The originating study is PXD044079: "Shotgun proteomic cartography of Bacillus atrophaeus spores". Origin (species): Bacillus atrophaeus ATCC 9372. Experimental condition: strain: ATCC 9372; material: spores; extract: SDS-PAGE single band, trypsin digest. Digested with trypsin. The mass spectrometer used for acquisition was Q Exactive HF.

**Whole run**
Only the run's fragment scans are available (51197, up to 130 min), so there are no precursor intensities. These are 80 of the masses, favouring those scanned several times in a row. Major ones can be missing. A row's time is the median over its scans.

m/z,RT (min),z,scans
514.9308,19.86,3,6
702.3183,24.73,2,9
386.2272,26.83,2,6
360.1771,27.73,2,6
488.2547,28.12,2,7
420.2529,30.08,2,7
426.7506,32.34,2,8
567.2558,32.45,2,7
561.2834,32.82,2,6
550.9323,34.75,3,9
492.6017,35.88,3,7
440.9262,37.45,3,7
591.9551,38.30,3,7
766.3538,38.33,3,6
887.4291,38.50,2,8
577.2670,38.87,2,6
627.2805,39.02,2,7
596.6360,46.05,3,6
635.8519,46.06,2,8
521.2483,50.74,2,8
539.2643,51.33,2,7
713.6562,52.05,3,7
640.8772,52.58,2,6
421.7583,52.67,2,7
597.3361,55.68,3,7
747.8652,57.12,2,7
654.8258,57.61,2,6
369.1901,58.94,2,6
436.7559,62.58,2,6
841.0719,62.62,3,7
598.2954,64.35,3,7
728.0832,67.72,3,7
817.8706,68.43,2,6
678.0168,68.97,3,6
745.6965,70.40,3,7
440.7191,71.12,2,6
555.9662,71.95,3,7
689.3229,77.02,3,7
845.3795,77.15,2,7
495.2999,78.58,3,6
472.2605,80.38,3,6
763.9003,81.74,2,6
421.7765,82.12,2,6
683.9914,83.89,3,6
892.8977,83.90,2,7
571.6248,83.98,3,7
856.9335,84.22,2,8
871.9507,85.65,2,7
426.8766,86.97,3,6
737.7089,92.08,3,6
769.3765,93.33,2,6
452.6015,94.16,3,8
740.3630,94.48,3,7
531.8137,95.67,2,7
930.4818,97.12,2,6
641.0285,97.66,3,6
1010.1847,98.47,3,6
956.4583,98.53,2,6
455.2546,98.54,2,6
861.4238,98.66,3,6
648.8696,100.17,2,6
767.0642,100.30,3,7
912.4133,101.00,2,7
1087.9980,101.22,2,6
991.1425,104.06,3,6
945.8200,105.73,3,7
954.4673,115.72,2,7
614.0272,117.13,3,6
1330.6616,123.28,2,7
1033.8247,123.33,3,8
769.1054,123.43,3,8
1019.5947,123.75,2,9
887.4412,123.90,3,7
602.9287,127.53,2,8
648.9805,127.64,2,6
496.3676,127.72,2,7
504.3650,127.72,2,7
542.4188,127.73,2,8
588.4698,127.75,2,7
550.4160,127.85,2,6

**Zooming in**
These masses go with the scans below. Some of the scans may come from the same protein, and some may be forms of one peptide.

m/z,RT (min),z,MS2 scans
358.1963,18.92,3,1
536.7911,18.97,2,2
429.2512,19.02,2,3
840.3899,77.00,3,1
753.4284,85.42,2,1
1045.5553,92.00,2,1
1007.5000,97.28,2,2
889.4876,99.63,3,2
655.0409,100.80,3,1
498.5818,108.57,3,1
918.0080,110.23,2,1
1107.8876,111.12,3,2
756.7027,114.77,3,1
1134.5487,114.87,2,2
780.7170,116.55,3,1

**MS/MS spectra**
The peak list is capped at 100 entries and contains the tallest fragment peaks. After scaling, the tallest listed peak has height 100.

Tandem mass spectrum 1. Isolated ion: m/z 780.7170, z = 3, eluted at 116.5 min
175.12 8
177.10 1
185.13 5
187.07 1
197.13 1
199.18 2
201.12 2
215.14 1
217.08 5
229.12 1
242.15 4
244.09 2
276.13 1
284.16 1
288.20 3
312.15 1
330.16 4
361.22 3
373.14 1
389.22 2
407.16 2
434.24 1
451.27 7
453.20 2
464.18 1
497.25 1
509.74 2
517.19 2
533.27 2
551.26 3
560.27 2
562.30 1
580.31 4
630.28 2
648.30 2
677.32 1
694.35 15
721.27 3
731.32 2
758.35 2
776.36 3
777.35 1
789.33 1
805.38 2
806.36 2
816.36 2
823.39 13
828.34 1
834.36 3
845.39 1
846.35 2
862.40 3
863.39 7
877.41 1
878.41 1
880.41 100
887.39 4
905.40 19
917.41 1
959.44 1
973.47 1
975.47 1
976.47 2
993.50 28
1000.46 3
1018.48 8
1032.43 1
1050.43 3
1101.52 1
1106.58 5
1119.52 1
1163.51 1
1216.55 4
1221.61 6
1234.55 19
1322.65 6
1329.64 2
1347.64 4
Annotated peaks:
175.12 y1
288.20 y2
451.27 y3
580.31 y4
694.35 y5
823.39 y6
880.41 y7
993.50 y8
497.25 y8 2+
1106.58 y9
1221.61 y10
1322.65 y11
976.47 y17 2+
185.13 b2
242.15 b3
389.22 b4
533.27 b6
648.30 b7
776.36 b8
905.40 b9
1018.48 b10
1119.52 b11
1234.55 b12
1347.64 b13
434.24 y3-NH3
562.30 y4-H2O
677.32 y5-NH3
805.38 y6-H2O
806.36 y6-NH3
862.40 y7-H2O
863.39 y7-NH3
758.35 b8-H2O
887.39 b9-H2O
1000.46 b10-H2O
1101.52 b11-H2O
1216.55 b12-H2O
1329.64 b13-H2O
361.22 a4
877.41 a9
187.07 int. GE
197.13 int. IT-H2O
201.12 int. DL-CO
215.14 int. IT
217.08 int. TD
229.12 int. DL
244.09 int. DQ
312.15 int. ITD-H2O
330.16 int. ITD
373.14 int. DQE
878.41 a9 isotope
Best match: ALGFGSDQEITDLIGENEYLR
ID confidence: 0.99
Could also be: none in contention
From: DNA-directed RNA polymerase subunit beta (rpoB, A0ABM5M3Q1)

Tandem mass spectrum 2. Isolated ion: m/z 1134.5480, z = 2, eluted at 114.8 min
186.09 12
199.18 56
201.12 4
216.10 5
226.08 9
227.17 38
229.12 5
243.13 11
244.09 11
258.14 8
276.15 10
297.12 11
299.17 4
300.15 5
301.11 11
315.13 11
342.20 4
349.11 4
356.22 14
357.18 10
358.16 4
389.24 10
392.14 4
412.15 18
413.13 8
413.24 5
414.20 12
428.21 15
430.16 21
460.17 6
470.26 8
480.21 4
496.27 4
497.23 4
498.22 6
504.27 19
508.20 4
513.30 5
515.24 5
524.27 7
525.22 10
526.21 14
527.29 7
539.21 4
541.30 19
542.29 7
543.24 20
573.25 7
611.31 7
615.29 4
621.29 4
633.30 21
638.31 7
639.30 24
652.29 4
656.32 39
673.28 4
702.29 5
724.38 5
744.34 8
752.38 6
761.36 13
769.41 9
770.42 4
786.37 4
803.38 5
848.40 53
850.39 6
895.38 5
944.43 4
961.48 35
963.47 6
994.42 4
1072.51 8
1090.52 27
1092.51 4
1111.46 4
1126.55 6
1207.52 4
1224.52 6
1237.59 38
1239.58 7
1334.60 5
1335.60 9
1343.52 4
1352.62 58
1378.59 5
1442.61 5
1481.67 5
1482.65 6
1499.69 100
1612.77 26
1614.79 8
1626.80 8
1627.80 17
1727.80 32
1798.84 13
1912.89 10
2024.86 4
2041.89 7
Annotated peaks:
276.15 y2
389.24 y3
504.27 y4
633.30 y5
761.36 y6
848.40 y7
961.48 y8
1090.52 y9
1237.59 y10
1352.62 y11
1499.69 y12
1612.77 y13
1727.80 y14
1798.84 y15
1912.89 y16
227.17 b2
356.22 b3
470.26 b4
541.30 b5
656.32 b6
769.41 b7
258.14 y2-H2O
615.29 y5-H2O
744.34 y6-NH3
1072.51 y9-H2O
1334.60 y11-H2O
1335.60 y11-NH3
1481.67 y12-H2O
1482.65 y12-NH3
524.27 b5-NH3
638.31 b6-H2O
639.30 b6-NH3
752.38 b7-NH3
199.18 a2
513.30 a5
186.09 int. NA
201.12 int. LS
216.10 int. SQ
226.08 int. EN-H2O
229.12 int. DI
243.13 int. IE
244.09 int. EN
297.12 int. ENA-H2O
300.15 int. ADI
301.11 int. NAD
315.13 int. ENA
357.18 int. IEN
358.16 int. EDI
392.14 int. DFE
414.20 int. NADI
428.21 int. IENA
430.16 int. ENAD
460.17 int. SQED
Best match: IIENADIFDFELSQEDIEK
ID confidence: 0.99
Could also be: none in contention
From: Glyoxal/methylglyoxal reductase (BATR1942_14645, A0ABM5M157)

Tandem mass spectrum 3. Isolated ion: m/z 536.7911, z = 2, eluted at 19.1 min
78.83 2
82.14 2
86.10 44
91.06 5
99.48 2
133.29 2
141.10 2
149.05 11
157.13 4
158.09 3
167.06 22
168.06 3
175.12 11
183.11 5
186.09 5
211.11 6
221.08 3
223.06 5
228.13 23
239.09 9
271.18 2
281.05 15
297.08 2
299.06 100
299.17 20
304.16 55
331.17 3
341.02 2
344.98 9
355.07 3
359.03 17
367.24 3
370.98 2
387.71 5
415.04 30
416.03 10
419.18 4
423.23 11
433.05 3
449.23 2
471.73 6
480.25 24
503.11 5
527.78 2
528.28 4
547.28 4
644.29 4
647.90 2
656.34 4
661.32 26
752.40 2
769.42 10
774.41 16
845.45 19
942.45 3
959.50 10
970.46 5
Annotated peaks:
175.12 y1
304.16 y2
419.18 y3
547.28 y4
661.32 y5
331.17 y5 2+
774.41 y6
387.71 y6 2+
845.45 y7
423.23 y7 2+
959.50 y8
480.25 y8 2+
228.13 b2
299.17 b3
769.42 b7
158.09 y1-NH3
644.29 y5-NH3
942.45 y8-NH3
471.73 y8-NH3 2+
211.11 b2-NH3
752.40 b7-NH3
271.18 a3
527.78 precursor-H2O 2+
528.28 precursor-NH3 2+
186.09 int. NA
86.10 immonium L/I
Best match: INALNKDER
ID confidence: 0.99
Could also be: none in contention
From: Glyoxal/methylglyoxal reductase (BATR1942_14645, A0ABM5M157)

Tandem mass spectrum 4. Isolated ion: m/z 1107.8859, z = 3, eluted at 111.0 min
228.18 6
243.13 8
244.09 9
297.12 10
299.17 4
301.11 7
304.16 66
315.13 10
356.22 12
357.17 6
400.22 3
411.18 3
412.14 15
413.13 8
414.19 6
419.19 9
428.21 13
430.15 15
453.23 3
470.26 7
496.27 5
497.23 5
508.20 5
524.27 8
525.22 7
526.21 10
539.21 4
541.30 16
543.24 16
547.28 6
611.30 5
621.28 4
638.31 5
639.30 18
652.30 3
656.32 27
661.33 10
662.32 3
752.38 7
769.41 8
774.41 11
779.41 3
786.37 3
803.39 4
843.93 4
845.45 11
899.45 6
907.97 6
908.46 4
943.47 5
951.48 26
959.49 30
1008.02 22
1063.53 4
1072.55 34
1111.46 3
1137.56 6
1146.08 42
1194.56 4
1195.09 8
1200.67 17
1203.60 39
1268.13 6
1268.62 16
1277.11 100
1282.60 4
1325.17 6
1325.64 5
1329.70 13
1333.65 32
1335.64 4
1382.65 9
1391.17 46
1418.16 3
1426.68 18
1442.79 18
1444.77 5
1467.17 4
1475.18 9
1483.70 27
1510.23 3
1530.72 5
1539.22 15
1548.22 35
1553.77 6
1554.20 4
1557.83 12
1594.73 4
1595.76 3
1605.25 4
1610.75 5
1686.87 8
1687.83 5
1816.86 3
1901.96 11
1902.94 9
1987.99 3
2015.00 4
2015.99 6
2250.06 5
Against scan 2, this peptide measures about 1053.55 Da heavier. Recurring here: that scan's b3, b4, b5, b6 and b7. Shifted by that mass: that scan's y2 to 1329.70 (y11 here), y3 to 1442.79 (y12 here), y4 to 1557.83 (y13 here), y5 to 1686.87 (y14 here), y7 to 1901.96 (y16 here).
Annotated peaks:
304.16 y2
419.19 y3
547.28 y4
661.33 y5
774.41 y6
845.45 y7
959.49 y8
1072.55 y9
1200.67 y10
1329.70 y11
1442.79 y12
1557.83 y13
779.41 y13 2+
1686.87 y14
843.93 y14 2+
907.97 y15 2+
1901.96 y16
951.48 y16 2+
1008.02 y17 2+
1146.08 y19 2+
1203.60 y20 2+
1277.11 y21 2+
1333.65 y22 2+
1391.17 y23 2+
1426.68 y24 2+
1483.70 y25 2+
1548.22 y26 2+
356.22 b3
470.26 b4
541.30 b5
656.32 b6
769.41 b7
2250.06 b19
1063.53 y18-H2O 2+
1137.56 y19-NH3 2+
1195.09 y20-NH3 2+
1268.13 y21-H2O 2+
1268.62 y21-NH3 2+
1325.17 y22-NH3 2+
1382.65 y23-NH3 2+
1418.16 y24-NH3 2+
1475.18 y25-NH3 2+
1539.22 y26-H2O 2+
1595.76 y27-H2O 2+
453.23 b4-NH3
524.27 b5-NH3
638.31 b6-H2O
639.30 b6-NH3
752.38 b7-NH3
899.45 b8-NH3
243.13 int. IE
244.09 int. EN
297.12 int. ENA-H2O
299.17 int. INA
301.11 int. NAD
315.13 int. ENA
357.17 int. IEN
428.21 int. IENA
430.15 int. ENAD
539.21 int. FDFE
Best match: IIENADIFDFELSQEDIEKINALNKDER
ID confidence: 0.99
Could also be: none in contention
From: Glyoxal/methylglyoxal reductase (BATR1942_14645, A0ABM5M157)

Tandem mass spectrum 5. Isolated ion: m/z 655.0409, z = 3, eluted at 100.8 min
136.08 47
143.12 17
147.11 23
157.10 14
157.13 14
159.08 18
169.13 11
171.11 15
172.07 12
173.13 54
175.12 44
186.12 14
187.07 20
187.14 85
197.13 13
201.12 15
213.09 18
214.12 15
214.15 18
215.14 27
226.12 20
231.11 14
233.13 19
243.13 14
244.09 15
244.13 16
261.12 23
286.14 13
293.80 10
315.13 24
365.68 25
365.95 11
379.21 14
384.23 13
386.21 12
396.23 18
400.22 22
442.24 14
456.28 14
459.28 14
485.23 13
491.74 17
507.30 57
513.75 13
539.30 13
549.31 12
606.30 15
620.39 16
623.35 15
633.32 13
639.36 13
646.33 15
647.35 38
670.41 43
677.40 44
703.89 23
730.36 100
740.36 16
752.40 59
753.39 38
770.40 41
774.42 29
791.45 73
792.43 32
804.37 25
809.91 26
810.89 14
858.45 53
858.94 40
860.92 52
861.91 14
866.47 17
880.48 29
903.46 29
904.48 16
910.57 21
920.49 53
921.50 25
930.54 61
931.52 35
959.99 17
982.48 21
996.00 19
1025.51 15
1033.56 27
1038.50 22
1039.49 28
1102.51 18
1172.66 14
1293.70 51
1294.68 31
Annotated peaks:
147.11 y1
507.30 y4
620.39 y5
677.40 y6
791.45 y7
396.23 y7 2+
920.49 y8
1033.56 y9
1293.70 y11
647.35 y11 2+
703.89 y12 2+
931.52 y16 2+
215.14 b2
670.41 b6
384.23 b7 2+
930.54 b8
1172.66 b10
774.42 y7-NH3
903.46 y8-NH3
866.47 y15-NH3 2+
197.13 b2-H2O
187.14 a2
456.28 int. LDKV
136.08 immonium Y
Best match: TLDKVLPYLENGIGFRK
ID confidence: 0.99
Could also be: none in contention
From: DNA-directed RNA polymerase subunit beta (rpoB, A0ABM5M3Q1)

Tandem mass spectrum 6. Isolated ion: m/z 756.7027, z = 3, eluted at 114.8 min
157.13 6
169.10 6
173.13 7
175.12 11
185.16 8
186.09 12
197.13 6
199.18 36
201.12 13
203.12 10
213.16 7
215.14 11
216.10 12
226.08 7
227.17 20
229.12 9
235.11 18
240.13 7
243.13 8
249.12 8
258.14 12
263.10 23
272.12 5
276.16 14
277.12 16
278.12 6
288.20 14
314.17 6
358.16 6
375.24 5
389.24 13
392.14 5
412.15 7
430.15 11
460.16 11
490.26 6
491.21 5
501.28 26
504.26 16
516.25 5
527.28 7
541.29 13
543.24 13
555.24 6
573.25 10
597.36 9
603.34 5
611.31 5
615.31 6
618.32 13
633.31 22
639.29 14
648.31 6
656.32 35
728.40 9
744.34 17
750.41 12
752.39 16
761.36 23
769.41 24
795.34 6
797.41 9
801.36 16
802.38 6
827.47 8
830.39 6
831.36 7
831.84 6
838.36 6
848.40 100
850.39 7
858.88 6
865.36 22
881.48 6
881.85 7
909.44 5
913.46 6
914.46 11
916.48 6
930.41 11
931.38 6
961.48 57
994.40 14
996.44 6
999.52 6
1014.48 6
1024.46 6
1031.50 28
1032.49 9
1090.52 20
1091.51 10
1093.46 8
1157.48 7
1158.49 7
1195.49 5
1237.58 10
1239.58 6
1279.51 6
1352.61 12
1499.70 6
The same neutral mass as scan 2, at another charge and at about the same time. The peaks in common include that scan's y5, y6, y7, y8, y9, y10, y11 and y12.
Annotated peaks:
276.16 y2
389.24 y3
504.26 y4
633.31 y5
761.36 y6
848.40 y7
961.48 y8
1090.52 y9
1237.58 y10
1352.61 y11
1499.70 y12
227.17 b2
541.29 b5
656.32 b6
769.41 b7
916.48 b8
1031.50 b9
258.14 y2-H2O
615.31 y5-H2O
744.34 y6-NH3
830.39 y7-H2O
831.36 y7-NH3
639.29 b6-NH3
752.39 b7-NH3
1014.48 b9-NH3
199.18 a2
173.13 int. LS-CO
186.09 int. NA
201.12 int. LS
215.14 int. IE-CO
216.10 int. SQ
229.12 int. DI
235.11 int. FD-CO
243.13 int. IE
249.12 int. FE-CO
263.10 int. FD
277.12 int. FE
358.16 int. EDI
392.14 int. DFE
430.15 int. ENAD
460.16 int. SQED
Best match: IIENADIFDFELSQEDIEK
ID confidence: 0.99
Could also be: none in contention
From: Glyoxal/methylglyoxal reductase (BATR1942_14645, A0ABM5M157)

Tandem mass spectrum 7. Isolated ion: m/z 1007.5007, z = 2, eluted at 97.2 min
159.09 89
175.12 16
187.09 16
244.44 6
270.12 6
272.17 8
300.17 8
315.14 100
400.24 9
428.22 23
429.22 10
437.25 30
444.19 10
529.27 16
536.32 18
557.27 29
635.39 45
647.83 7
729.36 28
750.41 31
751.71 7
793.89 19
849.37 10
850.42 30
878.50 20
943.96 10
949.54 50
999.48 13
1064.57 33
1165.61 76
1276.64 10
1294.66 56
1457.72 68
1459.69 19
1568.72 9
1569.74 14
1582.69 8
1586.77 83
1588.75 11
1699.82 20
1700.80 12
Annotated peaks:
175.12 y1
437.25 y3
536.32 y4
635.39 y5
750.41 y6
878.50 y7
949.54 y8
1064.57 y9
1165.61 y10
1294.66 y11
647.83 y11 2+
1457.72 y12
729.36 y12 2+
1586.77 y13
793.89 y13 2+
850.42 y14 2+
315.14 b3
428.22 b4
557.27 b5
849.37 b7
1276.64 y11-H2O
1569.74 y13-NH3
400.24 a4
529.27 a5
159.09 immonium W
Best match: GAWLEYETDAKDVVYVR
ID confidence: 0.99
Could also be: none in contention
From: DNA-directed RNA polymerase subunit beta (rpoB, A0ABM5M3Q1)

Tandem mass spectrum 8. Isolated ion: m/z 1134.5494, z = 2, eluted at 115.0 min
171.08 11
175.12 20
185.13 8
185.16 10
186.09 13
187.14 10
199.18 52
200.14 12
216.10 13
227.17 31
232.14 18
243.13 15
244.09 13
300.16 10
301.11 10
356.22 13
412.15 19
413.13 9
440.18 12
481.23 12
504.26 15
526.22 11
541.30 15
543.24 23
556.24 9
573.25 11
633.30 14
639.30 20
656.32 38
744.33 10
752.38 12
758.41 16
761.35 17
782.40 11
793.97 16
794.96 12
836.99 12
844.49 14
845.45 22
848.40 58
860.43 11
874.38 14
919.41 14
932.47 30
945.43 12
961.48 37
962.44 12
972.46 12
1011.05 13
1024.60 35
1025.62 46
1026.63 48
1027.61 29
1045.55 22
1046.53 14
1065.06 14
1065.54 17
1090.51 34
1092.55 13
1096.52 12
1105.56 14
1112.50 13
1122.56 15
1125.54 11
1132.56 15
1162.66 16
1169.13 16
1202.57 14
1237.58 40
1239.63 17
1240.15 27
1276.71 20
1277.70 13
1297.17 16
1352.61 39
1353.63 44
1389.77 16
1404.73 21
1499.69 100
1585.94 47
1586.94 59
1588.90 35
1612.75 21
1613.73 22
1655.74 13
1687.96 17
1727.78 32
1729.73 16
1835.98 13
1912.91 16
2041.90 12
The same neutral mass as scan 6, in a different charge state and at about the same time. Shared peaks include scan 6's y5, y6, y7, y8, y9, y10, y11 and y12.
Annotated peaks:
504.26 y4
633.30 y5
761.35 y6
848.40 y7
961.48 y8
1090.51 y9
1237.58 y10
1352.61 y11
1499.69 y12
1612.75 y13
1727.78 y14
2041.90 y17
227.17 b2
356.22 b3
541.30 b5
656.32 b6
744.33 y6-NH3
639.30 b6-NH3
752.38 b7-NH3
199.18 a2
1125.54 precursor-H2O 2+
301.11 int. NAD
Best match: IIENADIFDFELSQEDIEK
ID confidence: 0.99
Could also be: none in contention
From: Glyoxal/methylglyoxal reductase (BATR1942_14645, A0ABM5M157)

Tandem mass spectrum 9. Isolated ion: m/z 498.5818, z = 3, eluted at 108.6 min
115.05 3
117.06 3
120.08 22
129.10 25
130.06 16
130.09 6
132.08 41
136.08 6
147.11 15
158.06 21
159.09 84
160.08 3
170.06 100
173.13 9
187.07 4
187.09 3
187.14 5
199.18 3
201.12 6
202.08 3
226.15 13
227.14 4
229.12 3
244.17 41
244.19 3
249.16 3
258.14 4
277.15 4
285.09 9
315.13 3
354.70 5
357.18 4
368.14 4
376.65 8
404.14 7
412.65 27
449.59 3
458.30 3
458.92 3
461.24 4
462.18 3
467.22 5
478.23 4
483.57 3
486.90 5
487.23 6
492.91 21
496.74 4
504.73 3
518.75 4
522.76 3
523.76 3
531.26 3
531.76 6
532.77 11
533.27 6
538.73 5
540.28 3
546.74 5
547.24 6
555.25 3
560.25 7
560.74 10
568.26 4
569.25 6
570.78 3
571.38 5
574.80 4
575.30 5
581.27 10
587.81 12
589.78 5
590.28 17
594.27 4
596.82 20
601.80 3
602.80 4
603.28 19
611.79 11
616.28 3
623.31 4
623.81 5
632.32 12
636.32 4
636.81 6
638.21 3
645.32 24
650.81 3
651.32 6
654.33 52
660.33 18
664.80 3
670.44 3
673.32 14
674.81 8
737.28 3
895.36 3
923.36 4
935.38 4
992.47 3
Annotated peaks:
147.11 y1
244.17 y2
458.30 y4
571.38 y5
670.44 y6
596.82 y10 2+
654.33 y11 2+
923.36 b7
129.10 y1-H2O
130.09 y1-NH3
226.15 y2-H2O
227.14 y2-NH3
531.26 y9-H2O 2+
531.76 y9-NH3 2+
587.81 y10-H2O 2+
645.32 y11-H2O 2+
895.36 a7
492.91 precursor-NH3 3+
357.18 int. DLQ
159.09 immonium W
Best match: WDLQQDVITIPK with a calcium ion in place of two protons (+37.947 Da); the site is not settled
ID confidence: 0.90
Could also be: none in contention
From: Glyoxal/methylglyoxal reductase (BATR1942_14645, A0ABM5M157)

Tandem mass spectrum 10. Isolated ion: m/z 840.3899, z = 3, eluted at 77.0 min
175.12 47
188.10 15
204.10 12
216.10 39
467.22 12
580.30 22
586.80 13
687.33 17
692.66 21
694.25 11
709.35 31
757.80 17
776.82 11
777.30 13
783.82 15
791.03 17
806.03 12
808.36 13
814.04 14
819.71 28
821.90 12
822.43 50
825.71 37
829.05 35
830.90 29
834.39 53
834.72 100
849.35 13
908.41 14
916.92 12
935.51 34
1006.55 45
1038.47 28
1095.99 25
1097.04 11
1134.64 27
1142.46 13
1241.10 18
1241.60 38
Annotated peaks:
175.12 y1
467.22 y3
580.30 y4
709.35 y5
822.43 y6
935.51 y7
1006.55 y8
1134.64 y9
916.92 y15 2+
1038.47 y17 2+
1095.99 y18 2+
216.10 b2
687.33 b6
908.41 y15-NH3 2+
783.82 b14-H2O 2+
188.10 a2
834.39 precursor-H2O 3+
834.72 precursor-NH3 3+
Best match: NTLDKDNTENSDKALLEIYER, carrying a calcium ion in place of two protons (+37.947 Da) at an undetermined site
ID confidence: 0.90
Could also be: none in contention
From: DNA-directed RNA polymerase subunit beta (rpoB, A0ABM5M3Q1)

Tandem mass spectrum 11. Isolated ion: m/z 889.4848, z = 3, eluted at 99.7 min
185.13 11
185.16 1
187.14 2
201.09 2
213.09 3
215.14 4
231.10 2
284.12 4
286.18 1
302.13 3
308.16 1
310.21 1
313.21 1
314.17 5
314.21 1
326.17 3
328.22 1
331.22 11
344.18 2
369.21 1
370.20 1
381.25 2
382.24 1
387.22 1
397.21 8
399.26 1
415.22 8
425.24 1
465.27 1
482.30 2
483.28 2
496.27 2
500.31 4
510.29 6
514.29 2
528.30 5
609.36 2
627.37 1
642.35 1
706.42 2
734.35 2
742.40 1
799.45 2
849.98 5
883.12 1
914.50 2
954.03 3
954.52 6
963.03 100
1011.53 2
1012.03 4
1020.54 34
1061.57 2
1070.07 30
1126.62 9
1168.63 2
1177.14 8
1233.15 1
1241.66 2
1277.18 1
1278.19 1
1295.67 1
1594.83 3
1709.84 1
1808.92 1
Annotated peaks:
331.22 y2
706.42 y12 2+
799.45 y14 2+
849.98 y15 2+
914.50 y16 2+
963.03 y17 2+
1020.54 y18 2+
1070.07 y19 2+
1126.62 y20 2+
1177.14 y21 2+
1241.66 y22 2+
1277.18 y23 2+
185.13 b2
314.17 b3
415.22 b4
528.30 b5
627.37 b6
742.40 b7
313.21 y2-H2O
954.03 y17-H2O 2+
954.52 y17-NH3 2+
1011.53 y18-H2O 2+
1012.03 y18-NH3 2+
1233.15 y22-NH3 2+
397.21 b4-H2O
510.29 b5-H2O
609.36 b6-H2O
286.18 a3
387.22 a4
500.31 a5
187.14 int. TL-CO
201.09 int. AE
213.09 int. DP
215.14 int. TL
231.10 int. ET
284.12 int. AET-H2O
302.13 int. AET
314.21 int. TLV
326.17 int. ETL-H2O
344.18 int. ETL
425.24 int. LVDP
Best match: LAETLVDPETGEILAEKGQILDRR
ID confidence: 0.99
Could also be: none in contention
From: DNA-directed RNA polymerase subunit beta (rpoB, A0ABM5M3Q1)

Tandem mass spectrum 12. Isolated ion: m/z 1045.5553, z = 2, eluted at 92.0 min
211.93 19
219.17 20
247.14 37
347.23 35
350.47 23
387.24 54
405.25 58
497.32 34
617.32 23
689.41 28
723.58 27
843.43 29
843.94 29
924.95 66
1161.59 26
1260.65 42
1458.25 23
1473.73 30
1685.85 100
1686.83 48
Annotated peaks:
347.23 y3
689.41 y6
1161.59 y10
1260.65 y11
1685.85 y16
843.43 y16 2+
924.95 y17 2+
405.25 b3
617.32 b5
387.24 b3-H2O
Best match: KLYPN[Deamidated]GGVVEDEVTLQSIK
ID confidence: 0.85
Could also be: anything else (0.15)
From: DNA-directed RNA polymerase subunit beta (rpoB, A0ABM5M3Q1)

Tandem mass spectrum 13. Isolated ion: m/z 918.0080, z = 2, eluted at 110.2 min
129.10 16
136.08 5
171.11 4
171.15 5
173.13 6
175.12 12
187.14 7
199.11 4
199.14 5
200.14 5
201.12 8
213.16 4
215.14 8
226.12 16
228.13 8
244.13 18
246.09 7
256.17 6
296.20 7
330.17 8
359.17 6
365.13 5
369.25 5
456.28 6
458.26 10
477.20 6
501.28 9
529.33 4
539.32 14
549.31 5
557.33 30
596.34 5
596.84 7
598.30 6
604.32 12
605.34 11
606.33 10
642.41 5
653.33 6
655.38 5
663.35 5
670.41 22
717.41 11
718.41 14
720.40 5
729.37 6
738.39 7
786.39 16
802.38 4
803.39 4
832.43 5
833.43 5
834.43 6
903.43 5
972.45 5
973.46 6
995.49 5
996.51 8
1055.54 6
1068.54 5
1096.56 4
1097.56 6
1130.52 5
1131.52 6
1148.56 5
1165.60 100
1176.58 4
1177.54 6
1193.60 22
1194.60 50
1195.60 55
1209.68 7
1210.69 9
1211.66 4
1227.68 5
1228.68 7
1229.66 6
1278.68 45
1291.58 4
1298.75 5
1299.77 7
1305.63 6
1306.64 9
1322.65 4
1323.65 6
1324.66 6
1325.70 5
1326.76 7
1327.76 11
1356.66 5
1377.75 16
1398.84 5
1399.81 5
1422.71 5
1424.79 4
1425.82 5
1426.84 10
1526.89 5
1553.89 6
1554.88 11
Against scan 5, this peptide measures about 128.10 Da lighter. Recurring here: that scan's b2 and b6. Moved by the same mass: scan 5's y6 to 549.31 (y5 here), y7 to 663.35 (y6 here), y11 to 1165.60 (y10 here).
Annotated peaks:
175.12 y1
549.31 y5
663.35 y6
1068.54 y9
1165.60 y10
1278.68 y11
1377.75 y12
215.14 b2
330.17 b3
458.26 b4
557.33 b5
670.41 b6
539.32 b5-H2O
1325.70 b12-H2O
187.14 a2
529.33 a5
642.41 a6
228.13 int. GIG
456.28 int. LDKV
136.08 immonium Y
Best match: TLDKVLPYLENGIGFR
ID confidence: 0.99
Could also be: none in contention
From: DNA-directed RNA polymerase subunit beta (rpoB, A0ABM5M3Q1)

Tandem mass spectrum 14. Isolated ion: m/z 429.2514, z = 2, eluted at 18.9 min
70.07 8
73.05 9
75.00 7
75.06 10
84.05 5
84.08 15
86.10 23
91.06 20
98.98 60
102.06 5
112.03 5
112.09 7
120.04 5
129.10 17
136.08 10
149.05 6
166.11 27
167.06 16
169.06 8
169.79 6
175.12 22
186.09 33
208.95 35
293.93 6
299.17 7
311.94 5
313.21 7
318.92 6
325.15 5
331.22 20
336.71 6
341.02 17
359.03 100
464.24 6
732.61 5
Annotated peaks:
175.12 y1
331.22 y2
336.71 y5 2+
186.09 b2
299.17 b3
313.21 y2-H2O
169.06 b2-NH3
84.05 immonium Q-NH3
86.10 immonium L/I
112.09 immonium R-NH3
Best match: GQILDRR
ID confidence: 0.95
Could also be: none in contention
From: DNA-directed RNA polymerase subunit beta (rpoB, A0ABM5M3Q1)

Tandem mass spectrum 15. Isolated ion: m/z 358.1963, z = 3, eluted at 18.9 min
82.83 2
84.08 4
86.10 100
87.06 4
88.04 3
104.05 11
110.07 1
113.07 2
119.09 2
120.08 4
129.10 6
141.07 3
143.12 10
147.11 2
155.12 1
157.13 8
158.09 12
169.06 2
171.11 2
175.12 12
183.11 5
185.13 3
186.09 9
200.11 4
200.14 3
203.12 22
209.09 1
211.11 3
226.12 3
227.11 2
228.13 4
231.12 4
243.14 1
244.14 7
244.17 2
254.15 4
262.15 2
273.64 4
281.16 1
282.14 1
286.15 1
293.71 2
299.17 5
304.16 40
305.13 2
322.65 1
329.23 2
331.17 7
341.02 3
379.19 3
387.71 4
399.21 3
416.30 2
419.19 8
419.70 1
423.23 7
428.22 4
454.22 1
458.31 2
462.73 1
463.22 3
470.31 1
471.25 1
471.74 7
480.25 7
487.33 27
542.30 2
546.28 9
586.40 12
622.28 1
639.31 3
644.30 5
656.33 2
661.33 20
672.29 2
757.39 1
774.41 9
The same neutral mass as scan 3, in a different charge state and at about the same time. Recurring here: scan 3's y2, y3, y5, y5 2+, y6, y6 2+, y7 2+ and y8 2+.
Annotated peaks:
175.12 y1
304.16 y2
419.19 y3
661.33 y5
331.17 y5 2+
774.41 y6
387.71 y6 2+
423.23 y7 2+
480.25 y8 2+
228.13 b2
299.17 b3
158.09 y1-NH3
286.15 y2-H2O
644.30 y5-NH3
322.65 y5-NH3 2+
757.39 y6-NH3
379.19 y6-NH3 2+
471.74 y8-NH3 2+
211.11 b2-NH3
281.16 b3-H2O
282.14 b3-NH3
200.14 a2
157.13 int. AL-CO
185.13 int. AL
186.09 int. NA
471.25 int. LNKD
84.08 immonium K-NH3
86.10 immonium L/I
87.06 immonium N
88.04 immonium D
Best match: INALNKDER
ID confidence: 0.99
Could also be: none in contention
From: Glyoxal/methylglyoxal reductase (BATR1942_14645, A0ABM5M157)

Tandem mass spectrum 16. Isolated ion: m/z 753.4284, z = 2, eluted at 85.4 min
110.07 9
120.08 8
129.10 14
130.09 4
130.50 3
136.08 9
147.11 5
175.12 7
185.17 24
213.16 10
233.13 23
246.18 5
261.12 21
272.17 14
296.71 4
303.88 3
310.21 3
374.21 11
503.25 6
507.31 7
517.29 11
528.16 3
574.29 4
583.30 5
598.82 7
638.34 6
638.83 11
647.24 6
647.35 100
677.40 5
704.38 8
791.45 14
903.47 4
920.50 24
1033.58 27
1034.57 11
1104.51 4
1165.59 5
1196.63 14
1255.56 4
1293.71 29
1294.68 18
Against scan 5, the neutral mass is about 457.26 Da lighter. The peaks in common include that scan's y1, y4, y6, y7, y8, y9, y11 and y11 2+. Moved by the same mass: that scan's b6 to 213.16 (b2 here).
Annotated peaks:
147.11 y1
507.31 y4
677.40 y6
791.45 y7
920.50 y8
1033.58 y9
517.29 y9 2+
1196.63 y10
598.82 y10 2+
1293.71 y11
647.35 y11 2+
213.16 b2
310.21 b3
129.10 y1-H2O
130.09 y1-NH3
903.47 y8-NH3
638.34 y11-H2O 2+
638.83 y11-NH3 2+
185.17 a2
233.13 int. PY-CO
261.12 int. PY
374.21 int. LPY
503.25 int. PYLE
120.08 immonium F
136.08 immonium Y
Best match: VLPYLENGIGFRK
ID confidence: 0.99
Could also be: none in contention
From: DNA-directed RNA polymerase subunit beta (rpoB, A0ABM5M3Q1)

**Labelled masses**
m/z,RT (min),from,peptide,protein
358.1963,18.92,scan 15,INALNKDER,Glyoxal/methylglyoxal reductase (A0ABM5M157)
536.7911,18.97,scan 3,INALNKDER,Glyoxal/methylglyoxal reductase (A0ABM5M157)
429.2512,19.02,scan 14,GQILDRR,rpoB
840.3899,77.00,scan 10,NTLDKDNTENSDKALLEIYER with a calcium ion in place of two protons (+37.947 Da); the site is not settled,rpoB
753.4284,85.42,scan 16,VLPYLENGIGFRK,rpoB
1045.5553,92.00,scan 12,KLYPN[Deamidated]GGVVEDEVTLQSIK,rpoB
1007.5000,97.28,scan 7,GAWLEYETDAKDVVYVR,rpoB
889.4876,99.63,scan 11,LAETLVDPETGEILAEKGQILDRR,rpoB
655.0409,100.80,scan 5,TLDKVLPYLENGIGFRK,rpoB
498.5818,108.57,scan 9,"WDLQQDVITIPK and a calcium ion in place of two protons (+37.947 Da), position not fixed by the fragments",Glyoxal/methylglyoxal reductase (A0ABM5M157)
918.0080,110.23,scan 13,TLDKVLPYLENGIGFR,rpoB
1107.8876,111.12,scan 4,IIENADIFDFELSQEDIEKINALNKDER,Glyoxal/methylglyoxal reductase (A0ABM5M157)
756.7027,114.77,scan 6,IIENADIFDFELSQEDIEK,Glyoxal/methylglyoxal reductase (A0ABM5M157)
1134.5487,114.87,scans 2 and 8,IIENADIFDFELSQEDIEK,Glyoxal/methylglyoxal reductase (A0ABM5M157)
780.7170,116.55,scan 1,ALGFGSDQEITDLIGENEYLR,rpoB

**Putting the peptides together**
- Scans 1, 5, 7, 10, 11, 12, 13, 14 and 16: 9 peptides of DNA-directed RNA polymerase subunit beta (rpoB, A0ABM5M3Q1). These scans cover residues 167-183, 198-239 and 290-348 of its 1194 residues.
- Scans 2, 3, 4, 6, 8, 9 and 15: 4 peptides of Glyoxal/methylglyoxal reductase (BATR1942_14645, A0ABM5M157). These scans cover residues 221-232 and 239-266 of its 276 residues.